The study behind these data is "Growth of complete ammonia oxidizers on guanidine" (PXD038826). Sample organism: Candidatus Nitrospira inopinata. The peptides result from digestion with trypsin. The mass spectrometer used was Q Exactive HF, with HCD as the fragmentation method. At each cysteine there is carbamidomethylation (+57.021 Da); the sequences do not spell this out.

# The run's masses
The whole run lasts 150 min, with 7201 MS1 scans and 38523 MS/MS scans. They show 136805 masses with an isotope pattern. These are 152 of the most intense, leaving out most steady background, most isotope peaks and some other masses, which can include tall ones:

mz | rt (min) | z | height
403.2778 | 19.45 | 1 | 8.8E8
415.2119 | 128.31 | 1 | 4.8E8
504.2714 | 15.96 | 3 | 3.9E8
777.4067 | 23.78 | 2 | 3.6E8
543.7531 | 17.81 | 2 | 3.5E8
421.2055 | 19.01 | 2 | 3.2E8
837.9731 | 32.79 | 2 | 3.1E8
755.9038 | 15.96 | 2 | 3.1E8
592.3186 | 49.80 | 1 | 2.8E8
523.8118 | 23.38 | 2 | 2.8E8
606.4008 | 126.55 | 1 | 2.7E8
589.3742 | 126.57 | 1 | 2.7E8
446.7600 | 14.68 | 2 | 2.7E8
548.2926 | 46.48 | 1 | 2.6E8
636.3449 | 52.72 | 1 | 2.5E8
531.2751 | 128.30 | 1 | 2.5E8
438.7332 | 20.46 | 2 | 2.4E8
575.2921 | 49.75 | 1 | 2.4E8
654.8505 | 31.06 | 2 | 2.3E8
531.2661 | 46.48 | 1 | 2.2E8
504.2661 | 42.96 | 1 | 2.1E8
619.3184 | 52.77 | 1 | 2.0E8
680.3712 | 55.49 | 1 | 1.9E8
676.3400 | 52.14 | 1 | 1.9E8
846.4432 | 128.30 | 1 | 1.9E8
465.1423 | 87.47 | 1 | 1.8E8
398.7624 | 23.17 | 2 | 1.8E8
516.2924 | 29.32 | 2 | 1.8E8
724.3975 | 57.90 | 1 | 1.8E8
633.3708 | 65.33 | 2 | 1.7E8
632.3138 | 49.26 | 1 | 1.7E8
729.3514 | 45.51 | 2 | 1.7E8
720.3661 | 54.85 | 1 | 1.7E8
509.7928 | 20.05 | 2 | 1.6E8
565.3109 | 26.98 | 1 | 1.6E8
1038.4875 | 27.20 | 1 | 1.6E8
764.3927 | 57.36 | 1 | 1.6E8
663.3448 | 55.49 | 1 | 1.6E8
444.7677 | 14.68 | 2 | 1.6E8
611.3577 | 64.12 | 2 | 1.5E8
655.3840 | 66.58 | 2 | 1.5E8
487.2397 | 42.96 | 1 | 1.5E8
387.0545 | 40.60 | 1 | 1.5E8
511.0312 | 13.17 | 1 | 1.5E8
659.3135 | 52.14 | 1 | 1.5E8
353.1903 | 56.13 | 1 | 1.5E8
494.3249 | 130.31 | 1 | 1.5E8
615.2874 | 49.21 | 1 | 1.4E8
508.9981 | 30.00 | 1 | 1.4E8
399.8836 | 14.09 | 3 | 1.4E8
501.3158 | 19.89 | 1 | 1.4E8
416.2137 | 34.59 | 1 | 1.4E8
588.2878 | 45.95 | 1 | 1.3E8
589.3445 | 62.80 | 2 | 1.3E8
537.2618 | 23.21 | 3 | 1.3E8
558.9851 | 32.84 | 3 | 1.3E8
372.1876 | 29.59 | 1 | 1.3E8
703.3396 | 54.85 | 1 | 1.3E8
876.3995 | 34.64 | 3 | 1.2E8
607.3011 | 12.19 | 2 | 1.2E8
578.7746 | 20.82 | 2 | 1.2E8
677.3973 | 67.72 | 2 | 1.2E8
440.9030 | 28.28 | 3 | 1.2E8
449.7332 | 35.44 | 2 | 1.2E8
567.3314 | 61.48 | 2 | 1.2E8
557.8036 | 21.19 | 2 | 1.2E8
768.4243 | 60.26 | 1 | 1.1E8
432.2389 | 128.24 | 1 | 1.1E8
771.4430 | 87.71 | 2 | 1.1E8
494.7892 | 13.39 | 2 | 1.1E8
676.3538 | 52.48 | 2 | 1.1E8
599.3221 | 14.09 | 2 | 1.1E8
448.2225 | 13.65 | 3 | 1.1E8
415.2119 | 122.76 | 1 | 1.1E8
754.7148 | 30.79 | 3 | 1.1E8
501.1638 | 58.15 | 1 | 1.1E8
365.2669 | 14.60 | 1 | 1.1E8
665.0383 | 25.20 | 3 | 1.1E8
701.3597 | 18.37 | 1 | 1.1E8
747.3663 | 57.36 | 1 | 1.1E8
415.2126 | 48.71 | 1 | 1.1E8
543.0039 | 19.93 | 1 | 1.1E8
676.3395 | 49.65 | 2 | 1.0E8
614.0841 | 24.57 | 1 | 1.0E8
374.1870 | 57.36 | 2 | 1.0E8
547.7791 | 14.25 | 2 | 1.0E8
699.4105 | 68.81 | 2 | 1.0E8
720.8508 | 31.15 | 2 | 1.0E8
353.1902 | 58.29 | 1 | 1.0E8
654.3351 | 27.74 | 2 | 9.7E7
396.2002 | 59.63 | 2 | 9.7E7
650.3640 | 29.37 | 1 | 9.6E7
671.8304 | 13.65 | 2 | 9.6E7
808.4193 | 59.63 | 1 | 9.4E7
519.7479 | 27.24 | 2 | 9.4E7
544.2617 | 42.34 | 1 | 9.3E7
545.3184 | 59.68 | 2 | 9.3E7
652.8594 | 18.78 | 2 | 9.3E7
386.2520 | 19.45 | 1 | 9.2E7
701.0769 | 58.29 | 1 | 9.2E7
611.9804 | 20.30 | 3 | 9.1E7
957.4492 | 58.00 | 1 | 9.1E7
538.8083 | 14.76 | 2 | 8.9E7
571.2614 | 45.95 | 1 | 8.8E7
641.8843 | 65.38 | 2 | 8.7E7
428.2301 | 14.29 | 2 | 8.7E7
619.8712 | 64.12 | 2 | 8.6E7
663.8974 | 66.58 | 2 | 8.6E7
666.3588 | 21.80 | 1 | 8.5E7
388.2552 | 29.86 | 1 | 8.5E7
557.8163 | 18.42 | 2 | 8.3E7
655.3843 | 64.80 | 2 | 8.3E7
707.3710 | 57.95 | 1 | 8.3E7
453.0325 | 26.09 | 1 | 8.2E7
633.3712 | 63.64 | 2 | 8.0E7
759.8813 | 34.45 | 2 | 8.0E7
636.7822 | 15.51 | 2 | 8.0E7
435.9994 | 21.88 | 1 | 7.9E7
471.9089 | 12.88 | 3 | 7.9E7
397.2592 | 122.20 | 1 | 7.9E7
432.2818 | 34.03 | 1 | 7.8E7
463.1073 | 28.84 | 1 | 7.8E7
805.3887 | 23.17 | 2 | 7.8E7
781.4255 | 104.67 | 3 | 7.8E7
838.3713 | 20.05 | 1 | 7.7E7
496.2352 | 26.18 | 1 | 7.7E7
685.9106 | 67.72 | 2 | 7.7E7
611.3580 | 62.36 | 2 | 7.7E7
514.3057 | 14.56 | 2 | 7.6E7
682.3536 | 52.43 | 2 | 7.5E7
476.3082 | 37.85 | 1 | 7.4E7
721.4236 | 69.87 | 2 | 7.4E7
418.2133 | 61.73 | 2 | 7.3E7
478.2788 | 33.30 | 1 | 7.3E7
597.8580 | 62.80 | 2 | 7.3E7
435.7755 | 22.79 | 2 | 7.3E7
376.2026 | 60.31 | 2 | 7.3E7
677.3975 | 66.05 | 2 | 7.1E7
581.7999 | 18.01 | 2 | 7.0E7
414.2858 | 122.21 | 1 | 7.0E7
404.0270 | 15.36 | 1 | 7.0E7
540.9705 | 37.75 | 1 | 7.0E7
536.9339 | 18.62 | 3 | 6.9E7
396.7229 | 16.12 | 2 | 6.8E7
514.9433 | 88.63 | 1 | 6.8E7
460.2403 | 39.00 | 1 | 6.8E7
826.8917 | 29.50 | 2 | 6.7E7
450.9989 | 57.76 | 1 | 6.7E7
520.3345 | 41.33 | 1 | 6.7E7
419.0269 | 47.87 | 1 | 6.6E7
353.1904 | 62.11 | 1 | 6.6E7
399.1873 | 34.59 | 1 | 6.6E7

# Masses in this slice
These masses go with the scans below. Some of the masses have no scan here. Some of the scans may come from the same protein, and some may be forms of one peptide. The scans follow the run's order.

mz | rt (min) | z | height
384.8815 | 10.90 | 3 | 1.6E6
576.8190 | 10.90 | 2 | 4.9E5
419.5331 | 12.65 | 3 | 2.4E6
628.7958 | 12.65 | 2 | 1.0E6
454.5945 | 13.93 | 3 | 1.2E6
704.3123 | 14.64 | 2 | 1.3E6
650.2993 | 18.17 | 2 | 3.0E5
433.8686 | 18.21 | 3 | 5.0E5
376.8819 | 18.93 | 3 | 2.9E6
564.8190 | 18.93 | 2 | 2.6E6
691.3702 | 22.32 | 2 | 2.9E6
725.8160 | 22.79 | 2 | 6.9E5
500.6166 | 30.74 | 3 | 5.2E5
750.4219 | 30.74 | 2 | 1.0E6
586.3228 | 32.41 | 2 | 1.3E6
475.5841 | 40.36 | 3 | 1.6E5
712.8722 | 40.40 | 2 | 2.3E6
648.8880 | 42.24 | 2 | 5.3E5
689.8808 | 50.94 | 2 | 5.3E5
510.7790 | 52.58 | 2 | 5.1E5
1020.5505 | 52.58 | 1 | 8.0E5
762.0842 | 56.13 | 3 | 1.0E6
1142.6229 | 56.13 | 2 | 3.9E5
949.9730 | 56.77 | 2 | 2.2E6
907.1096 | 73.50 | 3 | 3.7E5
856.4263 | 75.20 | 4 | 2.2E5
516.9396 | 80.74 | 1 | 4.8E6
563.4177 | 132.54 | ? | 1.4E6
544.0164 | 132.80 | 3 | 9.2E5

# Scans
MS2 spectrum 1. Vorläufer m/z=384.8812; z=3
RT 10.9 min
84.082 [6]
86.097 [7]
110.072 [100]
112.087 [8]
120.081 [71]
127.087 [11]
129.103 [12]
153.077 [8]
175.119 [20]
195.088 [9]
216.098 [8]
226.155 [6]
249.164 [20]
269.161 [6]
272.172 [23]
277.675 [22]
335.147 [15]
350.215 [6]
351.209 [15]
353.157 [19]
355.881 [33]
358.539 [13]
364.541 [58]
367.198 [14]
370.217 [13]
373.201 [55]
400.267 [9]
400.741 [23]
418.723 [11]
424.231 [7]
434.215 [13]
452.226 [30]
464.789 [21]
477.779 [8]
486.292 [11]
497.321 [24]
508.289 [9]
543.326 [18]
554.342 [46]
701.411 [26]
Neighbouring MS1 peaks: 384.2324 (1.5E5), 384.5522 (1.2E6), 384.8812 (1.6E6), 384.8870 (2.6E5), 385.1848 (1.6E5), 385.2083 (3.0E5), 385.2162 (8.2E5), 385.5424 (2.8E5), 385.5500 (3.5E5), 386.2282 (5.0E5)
Potential peptides:
1. HGGTVFGPKPR (99%)
Protein: Large ribosomal subunit protein uL4 (rplD, A0A0S4KQI6, Candidatus Nitrospira)
Peak identities:
- imm(H), 110.072
- imm(F), 120.081
- y5, 554.342
- b5, 452.226
- y6, 701.411
- y4, 497.321
- y2, 272.172
- y7²⁺, 400.741
- y5²⁺, 277.675
- y4²⁺, 249.164
- y1, 175.119
- b4, 353.157
- b4-H2O, 335.147
- y6²⁺, 351.209
- b5-H2O, 434.215
- y3, 400.267
- b2, 195.088
- y10²⁺, 508.289
- imm(R-NH3), 112.087
- GGT internal, 216.098
- a5, 424.231
- imm(K-NH3), 84.082
- PK internal, 226.155
- y5-NH3²⁺, 269.161

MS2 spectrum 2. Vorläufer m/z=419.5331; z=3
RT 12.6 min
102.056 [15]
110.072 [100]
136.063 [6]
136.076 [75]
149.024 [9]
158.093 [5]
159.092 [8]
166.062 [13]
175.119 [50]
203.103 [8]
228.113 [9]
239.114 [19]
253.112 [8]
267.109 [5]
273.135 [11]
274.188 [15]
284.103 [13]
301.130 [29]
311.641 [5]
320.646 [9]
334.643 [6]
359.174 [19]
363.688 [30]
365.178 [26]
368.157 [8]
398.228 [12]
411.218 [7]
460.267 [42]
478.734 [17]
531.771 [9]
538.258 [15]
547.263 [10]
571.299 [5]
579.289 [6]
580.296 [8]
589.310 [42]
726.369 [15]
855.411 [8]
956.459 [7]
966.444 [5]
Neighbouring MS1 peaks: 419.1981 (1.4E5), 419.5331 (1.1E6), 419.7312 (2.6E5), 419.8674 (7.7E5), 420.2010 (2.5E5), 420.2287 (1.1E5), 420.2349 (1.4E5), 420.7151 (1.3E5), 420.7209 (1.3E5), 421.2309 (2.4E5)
Potential peptides:
1. YHTEHEWVR (99%)
Protein: Glycine cleavage system H protein (gcvH, A0A0S4KW57, Candidatus Nitrospira)
Peak identities:
- imm(H), 110.072
- imm(Y), 136.076
- y1, 175.119
- y3, 460.267
- y4, 589.310
- y5²⁺, 363.688
- b2, 301.130
- y8³⁺, 365.178
- HT internal, 239.114
- y7²⁺, 478.734
- y5, 726.369
- imm(E), 102.056
- y2, 274.188
- y8-H2O²⁺, 538.258
- a2, 273.135
- y8²⁺, 547.263
- imm(W), 159.092
- HTE internal, 368.157
- y6, 855.411
- y7, 956.459
- b5²⁺, 334.643
- EH internal, 267.109
- y1-NH3, 158.093
- y4-H2O, 571.299

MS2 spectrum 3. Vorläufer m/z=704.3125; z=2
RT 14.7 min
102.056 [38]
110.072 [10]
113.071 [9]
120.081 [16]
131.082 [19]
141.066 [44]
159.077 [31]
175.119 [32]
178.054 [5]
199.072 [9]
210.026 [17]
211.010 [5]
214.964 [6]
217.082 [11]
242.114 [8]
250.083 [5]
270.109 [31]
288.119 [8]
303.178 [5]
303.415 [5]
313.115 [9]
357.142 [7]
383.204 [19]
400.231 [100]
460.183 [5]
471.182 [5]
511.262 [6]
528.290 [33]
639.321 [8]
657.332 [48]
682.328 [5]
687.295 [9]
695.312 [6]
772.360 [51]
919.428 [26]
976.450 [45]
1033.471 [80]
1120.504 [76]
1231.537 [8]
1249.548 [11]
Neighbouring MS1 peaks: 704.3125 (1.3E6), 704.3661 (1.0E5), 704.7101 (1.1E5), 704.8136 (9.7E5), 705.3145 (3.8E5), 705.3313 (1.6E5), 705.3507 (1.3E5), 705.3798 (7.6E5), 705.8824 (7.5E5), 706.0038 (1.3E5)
Potential peptides:
1. GTESGGFDEQPQR (99%)
Protein: Sulfatase-modifying factor enzyme-like domain-containing protein (NITINOP_3341, A0A0S4KYA8, Candidatus Nitrospira)
Peak identities:
- y3, 400.231
- y9, 1033.471
- y10, 1120.504
- y6, 772.360
- y5, 657.332
- y8, 976.450
- b2-H2O, 141.066
- imm(E), 102.056
- y4, 528.290
- y1, 175.119
- b3-H2O, 270.109
- b2, 159.077
- y7, 919.428
- y3-NH3, 383.204
- a2, 131.082
- imm(F), 120.081
- y11, 1249.548
- ES internal, 217.082
- ES-H2O internal, 199.072
- y11-H2O, 1231.537
- b3, 288.119
- y5-H2O, 639.321
- b4-H2O, 357.142
- precursor-H2O²⁺, 695.312
- y4-NH3, 511.262
- b6-H2O, 471.182
- y2, 303.178

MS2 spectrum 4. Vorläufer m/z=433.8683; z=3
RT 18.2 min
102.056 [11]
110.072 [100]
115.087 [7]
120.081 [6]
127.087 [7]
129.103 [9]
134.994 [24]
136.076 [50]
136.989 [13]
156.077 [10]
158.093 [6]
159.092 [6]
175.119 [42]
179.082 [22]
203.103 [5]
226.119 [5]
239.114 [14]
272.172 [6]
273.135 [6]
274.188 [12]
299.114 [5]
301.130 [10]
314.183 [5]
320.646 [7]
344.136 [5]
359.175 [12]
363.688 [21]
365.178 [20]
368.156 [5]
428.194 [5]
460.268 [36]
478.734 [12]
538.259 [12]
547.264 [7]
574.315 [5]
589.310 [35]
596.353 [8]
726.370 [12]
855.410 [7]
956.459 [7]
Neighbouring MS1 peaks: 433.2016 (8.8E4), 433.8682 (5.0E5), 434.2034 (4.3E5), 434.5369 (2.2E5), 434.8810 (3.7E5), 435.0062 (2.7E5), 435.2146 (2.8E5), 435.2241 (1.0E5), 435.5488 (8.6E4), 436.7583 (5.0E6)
Relative to scan 2, the neutral mass is about 43.01 Da heavier. Recurring here: scan 2's y4, y5, y5²⁺, y6, y7, y7²⁺, y8²⁺ and y8³⁺. Moved by the same mass: that scan's b2 to 344.136.
Potential peptides:
1. (carb)-YHTEHEWVR (90%)
Protein: Glycine cleavage system H protein (gcvH, A0A0S4KW57, Candidatus Nitrospira)
Peak identities:
- imm(H), 110.072
- imm(Y), 136.076
- y1, 175.119
- y3, 460.268
- y4, 589.310
- a1, 179.082
- y5²⁺, 363.688
- y8³⁺, 365.178
- HT internal, 239.114
- y5, 726.370
- y7²⁺, 478.734
- y8-H2O²⁺, 538.259
- y2, 274.188
- imm(E), 102.056
- y6, 855.410
- y8²⁺, 547.264
- y7, 956.459
- imm(W), 159.092
- y1-NH3, 158.093
- HTE internal, 368.156
- precursor-NH3³⁺, 428.194
- b2, 344.136

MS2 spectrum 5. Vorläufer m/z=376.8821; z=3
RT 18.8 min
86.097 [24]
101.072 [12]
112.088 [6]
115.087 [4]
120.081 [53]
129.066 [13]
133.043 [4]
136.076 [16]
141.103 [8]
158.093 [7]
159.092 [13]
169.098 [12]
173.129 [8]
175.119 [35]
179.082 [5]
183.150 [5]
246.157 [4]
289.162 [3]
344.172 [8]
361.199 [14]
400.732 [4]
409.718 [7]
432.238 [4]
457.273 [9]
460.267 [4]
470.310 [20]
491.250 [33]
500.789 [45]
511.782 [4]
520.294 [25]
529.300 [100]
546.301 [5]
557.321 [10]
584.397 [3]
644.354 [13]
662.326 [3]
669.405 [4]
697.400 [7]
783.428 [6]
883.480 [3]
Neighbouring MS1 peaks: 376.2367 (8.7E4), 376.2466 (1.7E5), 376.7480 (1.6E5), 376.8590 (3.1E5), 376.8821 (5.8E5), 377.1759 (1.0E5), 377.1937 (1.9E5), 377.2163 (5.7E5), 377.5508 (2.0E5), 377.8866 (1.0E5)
Potential peptides:
1. AGSLRSPVWR (99%)
Protein: Large ribosomal subunit protein uL4 (rplD, A0A0S4KQI6, Candidatus Nitrospira)
Peak identities:
- y9²⁺, 529.300
- y8²⁺, 500.789
- y1, 175.119
- y9-H2O²⁺, 520.294
- imm(L/I), 86.097
- y2, 361.199
- b2, 129.066
- imm(W), 159.092
- y5, 644.354
- a2, 101.072
- y4, 557.321
- y7²⁺, 457.273
- y2-NH3, 344.172
- y1-NH3, 158.093
- imm(R-NH3), 112.088
- y6-NH3, 783.428
- y6²⁺, 400.732
- y3, 460.267

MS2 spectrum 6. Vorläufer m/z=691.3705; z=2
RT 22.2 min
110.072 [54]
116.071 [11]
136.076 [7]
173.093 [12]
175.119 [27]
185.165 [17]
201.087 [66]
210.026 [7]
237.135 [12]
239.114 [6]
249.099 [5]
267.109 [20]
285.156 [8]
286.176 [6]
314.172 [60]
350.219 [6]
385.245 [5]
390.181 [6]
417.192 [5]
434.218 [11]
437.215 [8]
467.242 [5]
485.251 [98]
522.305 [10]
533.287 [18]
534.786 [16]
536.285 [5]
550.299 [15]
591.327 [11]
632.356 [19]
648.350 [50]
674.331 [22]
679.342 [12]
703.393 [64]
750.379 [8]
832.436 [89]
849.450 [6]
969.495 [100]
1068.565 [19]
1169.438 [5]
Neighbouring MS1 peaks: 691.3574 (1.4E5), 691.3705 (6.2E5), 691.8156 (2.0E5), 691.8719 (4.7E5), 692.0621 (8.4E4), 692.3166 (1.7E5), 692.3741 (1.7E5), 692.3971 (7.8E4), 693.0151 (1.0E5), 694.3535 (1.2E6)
Potential peptides:
1. AELVHEAVVMQR (99%)
Protein: Large ribosomal subunit protein uL4 (rplD, A0A0S4KQI6, Candidatus Nitrospira)
Peak identities:
- y8, 969.495
- y8²⁺, 485.251
- y7, 832.436
- b2, 201.087
- y6, 703.393
- b3, 314.172
- imm(H), 110.072
- y1, 175.119
- HE internal, 267.109
- y5, 632.356
- y9, 1068.565
- y4, 533.287
- y9²⁺, 534.786
- b5, 550.299
- b6, 679.342
- VH internal, 237.135
- a2, 173.093
- y3, 434.218
- y10²⁺, 591.327
- a5, 522.305
- VHEA internal, 437.215
- b7, 750.379
- b8, 849.450
- HE-CO internal, 239.114
- a3, 286.176
- LVH internal, 350.219
- HE-H2O internal, 249.099
- y3-NH3, 417.192

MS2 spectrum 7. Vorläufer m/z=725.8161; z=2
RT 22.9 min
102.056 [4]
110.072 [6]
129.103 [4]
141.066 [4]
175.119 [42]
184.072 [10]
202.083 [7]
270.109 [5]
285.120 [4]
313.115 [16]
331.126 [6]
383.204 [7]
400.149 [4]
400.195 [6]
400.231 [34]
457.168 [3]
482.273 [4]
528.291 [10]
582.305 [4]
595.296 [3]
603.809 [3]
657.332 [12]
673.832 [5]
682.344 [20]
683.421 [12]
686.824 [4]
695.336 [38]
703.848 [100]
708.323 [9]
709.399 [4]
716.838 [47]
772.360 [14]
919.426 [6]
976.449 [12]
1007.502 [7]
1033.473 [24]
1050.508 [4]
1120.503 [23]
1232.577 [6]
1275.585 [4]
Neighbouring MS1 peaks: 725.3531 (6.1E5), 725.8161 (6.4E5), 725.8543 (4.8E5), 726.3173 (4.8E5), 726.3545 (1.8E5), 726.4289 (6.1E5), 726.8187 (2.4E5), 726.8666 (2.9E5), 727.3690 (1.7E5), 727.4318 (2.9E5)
Against scan 3, the neutral mass is about 43.01 Da heavier. The peaks in common include that scan's y3, y4, y5, y6, y7, y8, y9 and y10. Shifted by that mass: scan 3's b2 to 202.083, b3 to 331.126.
Potential peptides:
1. (carb)-GTESGGFDEQPQR (80%)
Protein: Sulfatase-modifying factor enzyme-like domain-containing protein (NITINOP_3341, A0A0S4KYA8, Candidatus Nitrospira), if the peptide is right
Peak identities:
- y1, 175.119
- y3, 400.231
- y9, 1033.473
- y10, 1120.503
- b3-H2O, 313.115
- y6, 772.360
- y8, 976.449
- y5, 657.332
- y4, 528.291
- b2-H2O, 184.072
- y3-NH3, 383.204
- b2, 202.083
- y7, 919.426
- b3, 331.126
- imm(E), 102.056
- b4-H2O, 400.149
- b5-H2O, 457.168

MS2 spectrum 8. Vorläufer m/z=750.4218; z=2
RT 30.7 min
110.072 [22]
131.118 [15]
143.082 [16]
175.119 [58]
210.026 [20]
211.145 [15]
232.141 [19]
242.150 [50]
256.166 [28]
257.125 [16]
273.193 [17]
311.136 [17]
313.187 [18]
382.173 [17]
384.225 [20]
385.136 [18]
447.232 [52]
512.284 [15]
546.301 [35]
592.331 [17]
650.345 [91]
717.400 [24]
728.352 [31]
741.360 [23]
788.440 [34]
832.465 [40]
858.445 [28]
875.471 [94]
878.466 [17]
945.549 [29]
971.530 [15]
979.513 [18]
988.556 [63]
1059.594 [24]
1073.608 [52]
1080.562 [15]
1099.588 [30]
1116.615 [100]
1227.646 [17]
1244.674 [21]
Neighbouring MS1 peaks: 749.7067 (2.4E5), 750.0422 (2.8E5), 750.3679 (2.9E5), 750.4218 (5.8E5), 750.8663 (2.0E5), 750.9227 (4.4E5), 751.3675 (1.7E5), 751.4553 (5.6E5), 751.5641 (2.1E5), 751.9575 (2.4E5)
Potential peptides:
1. AALQGALSAK(carb)VSQGR (90%)
Protein: Large ribosomal subunit protein uL4 (rplD, A0A0S4KQI6, Candidatus Nitrospira)
Peak identities:
- y11, 1116.615
- y8, 875.471
- y9, 988.556
- y1, 175.119
- y4, 447.232
- LQ internal, 242.150
- y5, 546.301
- y7, 788.440
- y11-NH3, 1099.588
- b3, 256.166
- y8-NH3, 858.445
- y6, 717.400
- y10, 1059.594
- y12, 1244.674
- b4, 384.225
- y2, 232.141
- ALQ internal, 313.187
- y12-NH3, 1227.646
- QGA internal, 257.125
- b2, 143.082
- y9-NH3, 971.530
- b6, 512.284

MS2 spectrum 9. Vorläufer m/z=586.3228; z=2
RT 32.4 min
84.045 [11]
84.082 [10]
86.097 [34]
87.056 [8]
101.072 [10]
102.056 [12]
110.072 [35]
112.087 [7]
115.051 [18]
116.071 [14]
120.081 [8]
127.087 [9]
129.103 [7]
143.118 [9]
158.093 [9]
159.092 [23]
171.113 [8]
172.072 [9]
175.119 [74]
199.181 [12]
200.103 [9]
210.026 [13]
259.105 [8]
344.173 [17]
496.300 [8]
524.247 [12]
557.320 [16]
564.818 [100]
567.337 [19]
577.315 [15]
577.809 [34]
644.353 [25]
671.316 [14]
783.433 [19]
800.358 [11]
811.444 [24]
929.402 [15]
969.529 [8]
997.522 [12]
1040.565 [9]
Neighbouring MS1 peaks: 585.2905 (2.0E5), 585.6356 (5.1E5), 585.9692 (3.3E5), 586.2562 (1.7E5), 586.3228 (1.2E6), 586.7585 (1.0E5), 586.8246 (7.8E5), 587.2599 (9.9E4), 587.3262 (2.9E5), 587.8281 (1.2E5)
Compared with scan 5, the neutral mass is about 43.01 Da heavier. Recurring here: that scan's y1, y4 and y5. Moved by the same mass: scan 5's b2 to 172.072.
Potential peptides:
1. (carb)-AGSLRSPVWR (85%)
Protein: Large ribosomal subunit protein uL4 (rplD, A0A0S4KQI6, Candidatus Nitrospira)
Peak identities:
- y1, 175.119
- imm(L/I), 86.097
- precursor-NH3²⁺, 577.809
- y5, 644.353
- b8, 811.444
- imm(W), 159.092
- y6-NH3, 783.433
- b1, 115.051
- y2-NH3, 344.173
- y4, 557.320
- precursor-H2O²⁺, 577.315
- b9, 997.522
- y1-NH3, 158.093
- y9-NH3, 1040.565
- b2, 172.072
- a9, 969.529
- a1, 87.056
- b3, 259.105
- imm(R-NH3), 112.087

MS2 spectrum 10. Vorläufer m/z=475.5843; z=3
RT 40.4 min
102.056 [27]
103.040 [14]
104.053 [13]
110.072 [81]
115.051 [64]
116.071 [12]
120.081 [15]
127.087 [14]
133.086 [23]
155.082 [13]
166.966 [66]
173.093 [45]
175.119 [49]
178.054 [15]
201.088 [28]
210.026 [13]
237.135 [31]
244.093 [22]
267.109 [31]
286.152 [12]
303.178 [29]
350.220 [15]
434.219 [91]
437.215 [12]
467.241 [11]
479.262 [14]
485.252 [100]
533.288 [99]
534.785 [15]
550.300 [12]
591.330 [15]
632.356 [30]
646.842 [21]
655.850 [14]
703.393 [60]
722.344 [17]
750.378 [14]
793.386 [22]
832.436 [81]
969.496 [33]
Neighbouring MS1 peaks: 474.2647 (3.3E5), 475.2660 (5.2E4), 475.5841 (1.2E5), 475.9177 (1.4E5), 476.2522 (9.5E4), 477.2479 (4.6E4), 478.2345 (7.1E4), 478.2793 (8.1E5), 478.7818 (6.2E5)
Relative to scan 6, the neutral mass is about 43.00 Da heavier. Shared peaks include scan 6's y4, y5, y6, y7, y8, y8²⁺, y9²⁺ and y10²⁺. Shifted by that mass: scan 6's b2 to 244.093, b6 to 722.344, b7 to 793.386.
Potential peptides:
1. (carb)-AELVHEAVVMQR (85%)
Protein: Large ribosomal subunit protein uL4 (rplD, A0A0S4KQI6, Candidatus Nitrospira)
Peak identities:
- y8²⁺, 485.252
- y4, 533.288
- y3, 434.219
- y7, 832.436
- imm(H), 110.072
- b1, 115.051
- y6, 703.393
- y1, 175.119
- EA-CO internal, 173.093
- y8, 969.496
- HE internal, 267.109
- VH internal, 237.135
- y5, 632.356
- y2, 303.178
- EA internal, 201.088
- imm(E), 102.056
- b2, 244.093
- b7, 793.386
- y11-H2O²⁺, 646.842
- b6, 722.344
- y10²⁺, 591.330
- y9²⁺, 534.785
- LVH internal, 350.220
- y11²⁺, 655.850
- ELVH internal, 479.262
- imm(M), 104.053
- y2-NH3, 286.152
- VHEA internal, 437.215

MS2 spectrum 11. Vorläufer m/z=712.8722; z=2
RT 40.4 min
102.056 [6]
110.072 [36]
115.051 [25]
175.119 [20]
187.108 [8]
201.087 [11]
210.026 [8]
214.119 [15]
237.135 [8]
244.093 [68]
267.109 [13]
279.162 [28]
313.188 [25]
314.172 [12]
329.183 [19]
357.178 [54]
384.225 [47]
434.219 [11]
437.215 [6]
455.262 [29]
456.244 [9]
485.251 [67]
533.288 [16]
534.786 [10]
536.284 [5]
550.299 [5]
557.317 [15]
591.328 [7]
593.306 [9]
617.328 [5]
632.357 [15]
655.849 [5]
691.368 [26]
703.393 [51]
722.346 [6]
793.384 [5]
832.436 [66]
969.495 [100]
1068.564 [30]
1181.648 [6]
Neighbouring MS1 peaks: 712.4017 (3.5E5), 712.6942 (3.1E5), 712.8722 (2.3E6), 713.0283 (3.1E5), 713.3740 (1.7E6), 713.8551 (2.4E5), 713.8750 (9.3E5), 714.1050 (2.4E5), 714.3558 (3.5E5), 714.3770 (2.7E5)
The same neutral mass as scan 10, in a different charge state and at about the same time. Shared peaks include scan 10's y5, y6, y7, y8, y8²⁺, y9²⁺, y10²⁺ and y11²⁺.
Potential peptides:
1. (carb)-AELVHEAVVMQR (90%)
Protein: Large ribosomal subunit protein uL4 (rplD, A0A0S4KQI6, Candidatus Nitrospira)
Peak identities:
- y8, 969.495
- b2, 244.093
- y8²⁺, 485.251
- y7, 832.436
- b3, 357.178
- y6, 703.393
- imm(H), 110.072
- y9, 1068.564
- b1, 115.051
- y1, 175.119
- a3, 329.183
- y4, 533.288
- y5, 632.357
- HE internal, 267.109
- EA internal, 201.087
- y3, 434.219
- y9²⁺, 534.786
- b5, 593.306
- b4, 456.244
- VH internal, 237.135
- y10²⁺, 591.328
- b6, 722.346
- imm(E), 102.056
- VHEA internal, 437.215
- y10, 1181.648
- b7, 793.384
- y11²⁺, 655.849

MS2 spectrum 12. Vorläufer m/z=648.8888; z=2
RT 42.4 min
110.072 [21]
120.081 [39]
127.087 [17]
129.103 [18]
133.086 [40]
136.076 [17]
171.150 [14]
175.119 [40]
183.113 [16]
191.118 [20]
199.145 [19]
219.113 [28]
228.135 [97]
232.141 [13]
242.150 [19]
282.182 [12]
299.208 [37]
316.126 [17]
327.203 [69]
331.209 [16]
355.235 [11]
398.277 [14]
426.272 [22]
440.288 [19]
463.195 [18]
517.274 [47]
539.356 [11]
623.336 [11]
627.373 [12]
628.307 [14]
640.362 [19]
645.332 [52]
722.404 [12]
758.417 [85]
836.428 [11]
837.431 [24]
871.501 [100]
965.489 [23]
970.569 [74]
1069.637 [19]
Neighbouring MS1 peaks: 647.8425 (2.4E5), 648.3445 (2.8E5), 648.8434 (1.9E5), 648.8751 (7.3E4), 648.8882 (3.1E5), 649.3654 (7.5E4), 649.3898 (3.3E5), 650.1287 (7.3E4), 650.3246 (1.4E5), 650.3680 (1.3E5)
Potential peptides:
1. AGVVVLLQGEVGR (99%)
Protein: Large ribosomal subunit protein uL4 (rplD, A0A0S4KQI6, Candidatus Nitrospira)
Peak identities:
- y8, 871.501
- b3, 228.135
- y7, 758.417
- y9, 970.569
- b4, 327.203
- y6, 645.332
- y5, 517.274
- y1, 175.119
- a4, 299.208
- b5, 426.272
- VV internal, 199.145
- LQ internal, 242.150
- y10, 1069.637
- y3, 331.209
- VV-CO internal, 171.150
- a5, 398.277
- y6-NH3, 628.307
- y2, 232.141
- b6, 539.356
- LLQ internal, 355.235

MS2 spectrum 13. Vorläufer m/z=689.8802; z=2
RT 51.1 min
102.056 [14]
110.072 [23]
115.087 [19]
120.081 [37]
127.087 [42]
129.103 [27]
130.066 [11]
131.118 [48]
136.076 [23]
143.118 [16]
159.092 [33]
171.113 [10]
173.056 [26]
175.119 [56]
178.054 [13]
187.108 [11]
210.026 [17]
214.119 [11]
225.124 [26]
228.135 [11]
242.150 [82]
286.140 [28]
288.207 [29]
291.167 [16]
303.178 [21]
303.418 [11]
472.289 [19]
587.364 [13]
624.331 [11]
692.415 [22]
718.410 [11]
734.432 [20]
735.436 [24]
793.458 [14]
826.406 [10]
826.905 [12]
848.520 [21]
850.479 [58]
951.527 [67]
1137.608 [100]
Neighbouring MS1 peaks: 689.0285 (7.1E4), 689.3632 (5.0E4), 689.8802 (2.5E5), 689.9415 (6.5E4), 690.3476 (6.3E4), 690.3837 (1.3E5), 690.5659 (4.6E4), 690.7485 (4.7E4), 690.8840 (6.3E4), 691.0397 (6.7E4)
Potential peptides:
1. LQWTGTGSFLLR (99%)
Protein: DUF4440 domain-containing protein (NITINOP_1382, A0A0S4KQT7, Candidatus Nitrospira)
Peak identities:
- y10, 1137.608
- b2, 242.150
- y9, 951.527
- y8, 850.479
- y1, 175.119
- imm(F), 120.081
- imm(W), 159.092
- y2, 288.207
- b2-NH3, 225.124
- y6, 692.415
- y7, 793.458
- y11-H2O²⁺, 624.331

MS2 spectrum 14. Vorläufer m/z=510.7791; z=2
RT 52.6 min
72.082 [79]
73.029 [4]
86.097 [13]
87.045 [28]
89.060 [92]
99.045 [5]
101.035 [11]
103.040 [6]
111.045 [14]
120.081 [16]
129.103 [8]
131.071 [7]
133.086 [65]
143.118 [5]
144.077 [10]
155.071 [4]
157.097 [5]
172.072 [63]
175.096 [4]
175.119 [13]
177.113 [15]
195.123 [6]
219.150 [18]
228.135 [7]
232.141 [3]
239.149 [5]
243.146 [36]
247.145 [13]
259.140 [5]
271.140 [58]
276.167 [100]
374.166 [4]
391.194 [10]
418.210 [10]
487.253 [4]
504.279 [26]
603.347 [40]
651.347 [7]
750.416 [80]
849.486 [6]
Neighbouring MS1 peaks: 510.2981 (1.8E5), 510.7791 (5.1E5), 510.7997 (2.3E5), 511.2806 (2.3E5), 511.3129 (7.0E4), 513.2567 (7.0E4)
Potential peptides:
1. (carb)-LNVYDVVR (85%)
Protein: Large ribosomal subunit protein uL4 (rplD, A0A0S4KQI6, Candidatus Nitrospira)
Peak identities:
- y6, 750.416
- imm(V), 72.082
- b2, 271.140
- a2, 243.146
- imm(L/I), 86.097
- y1, 175.119
- a1, 129.103
- y5, 651.347
- b1, 157.097

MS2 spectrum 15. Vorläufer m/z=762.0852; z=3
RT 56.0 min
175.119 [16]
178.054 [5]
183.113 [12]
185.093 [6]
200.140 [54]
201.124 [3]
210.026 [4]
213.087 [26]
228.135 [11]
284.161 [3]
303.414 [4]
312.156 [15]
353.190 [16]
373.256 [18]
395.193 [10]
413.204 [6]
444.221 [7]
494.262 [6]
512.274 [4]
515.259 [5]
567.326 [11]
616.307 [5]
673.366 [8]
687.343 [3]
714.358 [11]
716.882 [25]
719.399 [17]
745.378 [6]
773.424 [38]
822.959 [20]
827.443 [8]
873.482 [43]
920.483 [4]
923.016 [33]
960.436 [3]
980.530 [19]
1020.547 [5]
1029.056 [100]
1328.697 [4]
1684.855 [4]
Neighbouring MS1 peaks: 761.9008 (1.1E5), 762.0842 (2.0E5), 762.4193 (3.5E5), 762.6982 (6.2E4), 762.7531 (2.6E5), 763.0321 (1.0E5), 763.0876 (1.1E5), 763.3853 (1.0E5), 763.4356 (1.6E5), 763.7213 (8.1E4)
Potential peptides:
1. NLPDVTVLSPDRLNVYDVVR (99%)
Protein: Large ribosomal subunit protein uL4 (rplD, A0A0S4KQI6, Candidatus Nitrospira)
Peak identities:
- y18²⁺, 1029.056
- a2, 200.140
- y15²⁺, 873.482
- y13²⁺, 773.424
- y16²⁺, 923.016
- PD internal, 213.087
- y12²⁺, 716.882
- y14²⁺, 822.959
- y17²⁺, 980.530
- y3, 373.256
- y1, 175.119
- PDV internal, 312.156
- VT-H2O internal, 183.113
- b2, 228.135
- y9²⁺, 567.326
- y11²⁺, 673.366
- SP internal, 185.093
- PDVT internal, 413.204
- y18-NH3²⁺, 1020.547
- y11-NH3, 1328.697
- PDVTV internal, 512.274
- VT internal, 201.124

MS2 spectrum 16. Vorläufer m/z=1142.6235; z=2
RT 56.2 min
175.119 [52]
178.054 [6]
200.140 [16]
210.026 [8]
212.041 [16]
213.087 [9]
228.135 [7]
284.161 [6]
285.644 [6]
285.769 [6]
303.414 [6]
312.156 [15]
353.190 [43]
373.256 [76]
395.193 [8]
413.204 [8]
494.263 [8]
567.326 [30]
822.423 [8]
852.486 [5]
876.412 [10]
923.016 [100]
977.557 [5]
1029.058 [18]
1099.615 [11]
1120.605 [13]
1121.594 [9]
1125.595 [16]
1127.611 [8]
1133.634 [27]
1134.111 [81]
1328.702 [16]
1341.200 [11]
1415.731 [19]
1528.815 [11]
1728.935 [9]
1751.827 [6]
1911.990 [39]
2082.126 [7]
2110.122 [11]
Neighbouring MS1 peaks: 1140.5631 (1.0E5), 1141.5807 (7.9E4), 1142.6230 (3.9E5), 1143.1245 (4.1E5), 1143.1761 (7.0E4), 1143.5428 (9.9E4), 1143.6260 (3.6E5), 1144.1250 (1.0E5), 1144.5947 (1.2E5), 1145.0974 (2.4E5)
The same neutral mass as scan 15, in a different charge state and at about the same time. The peaks in common include scan 15's b2, y1, y3, y16²⁺ and y18²⁺.
Potential peptides:
1. NLPDVTVLSPDRLNVYDVVR (90%)
Protein: Large ribosomal subunit protein uL4 (rplD, A0A0S4KQI6, Candidatus Nitrospira)
Peak identities:
- y16²⁺, 923.016
- precursor-NH3²⁺, 1134.111
- y3, 373.256
- y1, 175.119
- b17, 1911.990
- y12-NH3, 1415.731
- y18²⁺, 1029.058
- a2, 200.140
- y11-NH3, 1328.702
- PDV internal, 312.156
- y13-NH3, 1528.815
- b19, 2110.122
- y15-NH3, 1728.935
- PD internal, 213.087
- PDVT internal, 413.204
- a19, 2082.126
- b2, 228.135
- b8, 852.486

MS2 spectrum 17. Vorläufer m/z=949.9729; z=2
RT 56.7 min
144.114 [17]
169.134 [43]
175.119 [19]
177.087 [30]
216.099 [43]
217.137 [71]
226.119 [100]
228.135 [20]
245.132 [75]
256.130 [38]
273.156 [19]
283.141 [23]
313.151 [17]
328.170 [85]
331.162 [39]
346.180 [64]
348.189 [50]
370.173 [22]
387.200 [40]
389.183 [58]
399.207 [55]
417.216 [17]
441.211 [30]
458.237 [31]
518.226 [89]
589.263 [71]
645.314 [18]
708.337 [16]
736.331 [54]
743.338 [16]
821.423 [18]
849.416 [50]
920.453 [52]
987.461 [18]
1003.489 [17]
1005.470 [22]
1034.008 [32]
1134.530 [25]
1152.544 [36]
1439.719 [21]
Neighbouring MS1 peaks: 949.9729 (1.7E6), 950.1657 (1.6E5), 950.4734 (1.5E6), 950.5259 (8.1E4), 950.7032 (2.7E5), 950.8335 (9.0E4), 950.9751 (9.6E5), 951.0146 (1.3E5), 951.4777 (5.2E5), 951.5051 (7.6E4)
Potential peptides:
1. LMTAPQYEAFLASQK(carb)TG (40%)
Protein: Glycine cleavage system H protein (gcvH, A0A0S4KW57, Candidatus Nitrospira), if the peptide is right
Peak identities:
- PQYE internal, 518.226
- b3-H2O, 328.170
- b2, 245.132
- a2, 217.137
- PQYEA internal, 589.263
- b3, 346.180
- PQY internal, 389.183
- b4-H2O, 399.207
- PQYEAF internal, 736.331
- y3, 348.189
- SQK(carb) internal, 387.200
- y3-NH3, 331.162
- b10, 1152.544
- y4-H2O, 458.237
- y2, 177.087
- b10-H2O, 1134.530
- b9, 1005.470
- b9-H2O, 987.461
- b4, 417.216

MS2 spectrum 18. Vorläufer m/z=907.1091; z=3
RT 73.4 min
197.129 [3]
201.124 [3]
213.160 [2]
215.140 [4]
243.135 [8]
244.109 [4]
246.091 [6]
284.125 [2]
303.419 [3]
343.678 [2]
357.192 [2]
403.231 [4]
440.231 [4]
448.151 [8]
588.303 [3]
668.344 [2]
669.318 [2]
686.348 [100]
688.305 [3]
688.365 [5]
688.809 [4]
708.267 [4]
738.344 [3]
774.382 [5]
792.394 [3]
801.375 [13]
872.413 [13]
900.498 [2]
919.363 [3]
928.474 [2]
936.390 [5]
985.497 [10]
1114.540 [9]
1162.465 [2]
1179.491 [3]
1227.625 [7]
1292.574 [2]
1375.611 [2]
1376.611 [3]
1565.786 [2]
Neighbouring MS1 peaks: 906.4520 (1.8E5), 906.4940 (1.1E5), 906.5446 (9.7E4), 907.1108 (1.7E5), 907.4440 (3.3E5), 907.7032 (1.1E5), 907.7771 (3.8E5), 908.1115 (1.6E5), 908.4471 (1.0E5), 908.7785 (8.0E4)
Potential peptides:
1. MNSDPYGK(carb)GWITVIELADPGEVER (90%)
Protein: Glycine cleavage system H protein (gcvH, A0A0S4KW57, Candidatus Nitrospira)
Peak identities:
- y6, 686.348
- y7, 801.375
- y8, 872.413
- y9, 985.497
- y10, 1114.540
- b4, 448.151
- IE internal, 243.135
- y11, 1227.625
- b2, 246.091
- b8, 936.390
- b12-H2O²⁺ isotope, 688.809
- IT internal, 215.140
- GW internal, 244.109
- y3, 403.231
- b6, 708.267
- b8-NH3, 919.363
- TV internal, 201.124
- IT-H2O internal, 197.129
- b12-H2O isotope, 1376.611
- b10, 1179.491
- b12-H2O²⁺, 688.305
- VI internal, 213.160
- GWI internal, 357.192
- ADP internal, 284.125
- b12-H2O, 1375.611
- b10-NH3, 1162.465
- y6²⁺, 343.678
- b11, 1292.574
- y6-NH3, 669.318
- y6-H2O, 668.344

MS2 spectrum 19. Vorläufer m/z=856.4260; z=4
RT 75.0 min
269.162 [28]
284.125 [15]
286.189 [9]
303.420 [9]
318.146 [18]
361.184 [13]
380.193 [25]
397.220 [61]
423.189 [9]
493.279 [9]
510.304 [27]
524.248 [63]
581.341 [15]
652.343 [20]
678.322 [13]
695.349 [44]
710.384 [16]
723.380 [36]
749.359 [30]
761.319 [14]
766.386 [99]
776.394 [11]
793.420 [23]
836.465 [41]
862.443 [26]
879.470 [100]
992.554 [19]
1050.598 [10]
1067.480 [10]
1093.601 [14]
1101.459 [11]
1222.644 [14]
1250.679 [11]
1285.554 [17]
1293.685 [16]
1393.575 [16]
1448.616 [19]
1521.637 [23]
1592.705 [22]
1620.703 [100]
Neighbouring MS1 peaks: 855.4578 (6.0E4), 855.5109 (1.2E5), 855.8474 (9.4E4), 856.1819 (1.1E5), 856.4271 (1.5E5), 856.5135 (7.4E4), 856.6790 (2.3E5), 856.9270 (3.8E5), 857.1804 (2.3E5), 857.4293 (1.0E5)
Potential peptides: unidentified

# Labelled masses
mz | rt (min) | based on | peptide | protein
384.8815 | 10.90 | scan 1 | HGGTVFGPKPR | rplD
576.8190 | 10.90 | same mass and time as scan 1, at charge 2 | HGGTVFGPKPR | rplD
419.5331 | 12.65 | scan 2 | YHTEHEWVR | gcvH
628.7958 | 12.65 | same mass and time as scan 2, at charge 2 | YHTEHEWVR | gcvH
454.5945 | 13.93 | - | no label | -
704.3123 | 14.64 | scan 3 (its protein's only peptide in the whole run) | GTESGGFDEQPQR | Sulfatase-modifying factor enzyme-like domain-containing protein (A0A0S4KYA8) (rests on one peptide)
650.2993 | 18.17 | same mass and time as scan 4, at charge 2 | (carb)-YHTEHEWVR | gcvH
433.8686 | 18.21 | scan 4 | (carb)-YHTEHEWVR | gcvH
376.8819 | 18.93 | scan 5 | AGSLRSPVWR | rplD
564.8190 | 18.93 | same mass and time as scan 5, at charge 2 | AGSLRSPVWR | rplD
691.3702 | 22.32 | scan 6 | AELVHEAVVMQR | rplD
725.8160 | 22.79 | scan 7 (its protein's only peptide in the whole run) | (carb)-GTESGGFDEQPQR (uncertain) | Sulfatase-modifying factor enzyme-like domain-containing protein (A0A0S4KYA8), if the peptide is right (rests on one peptide)
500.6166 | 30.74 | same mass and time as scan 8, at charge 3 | AALQGALSAK(carb)VSQGR | rplD
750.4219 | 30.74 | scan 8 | AALQGALSAK(carb)VSQGR | rplD
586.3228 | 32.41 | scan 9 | (carb)-AGSLRSPVWR | rplD
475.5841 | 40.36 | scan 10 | (carb)-AELVHEAVVMQR | rplD
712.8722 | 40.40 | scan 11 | (carb)-AELVHEAVVMQR | rplD
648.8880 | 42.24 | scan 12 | AGVVVLLQGEVGR | rplD
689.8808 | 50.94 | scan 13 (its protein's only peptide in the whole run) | LQWTGTGSFLLR | DUF4440 domain-containing protein (A0A0S4KQT7) (rests on one peptide)
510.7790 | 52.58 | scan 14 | (carb)-LNVYDVVR | rplD
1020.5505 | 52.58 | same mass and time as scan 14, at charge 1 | (carb)-LNVYDVVR | rplD
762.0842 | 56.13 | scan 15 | NLPDVTVLSPDRLNVYDVVR | rplD
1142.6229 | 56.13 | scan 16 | NLPDVTVLSPDRLNVYDVVR | rplD
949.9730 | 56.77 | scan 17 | LMTAPQYEAFLASQK(carb)TG (only a guess) | gcvH, if the peptide is right
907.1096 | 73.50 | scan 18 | MNSDPYGK(carb)GWITVIELADPGEVER | gcvH
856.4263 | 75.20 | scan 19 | no label | -
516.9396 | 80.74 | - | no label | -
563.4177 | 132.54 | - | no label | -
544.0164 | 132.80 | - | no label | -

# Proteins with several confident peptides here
- Scans 1, 5, 6, 8, 9, 10, 11, 12, 14, 15 and 16: 7 peptides of Large ribosomal subunit protein uL4 (rplD, A0A0S4KQI6, Candidatus Nitrospira). These scans cover residues 30-41, 75-95, 108-122 and 169-201 of its 207 residues.
- Scans 2, 4 and 18: 2 peptides of Glycine cleavage system H protein (gcvH, A0A0S4KW57, Candidatus Nitrospira). These scans cover residues 8-16 and 89-112 of its 129 residues. Scan 17 may belong here too.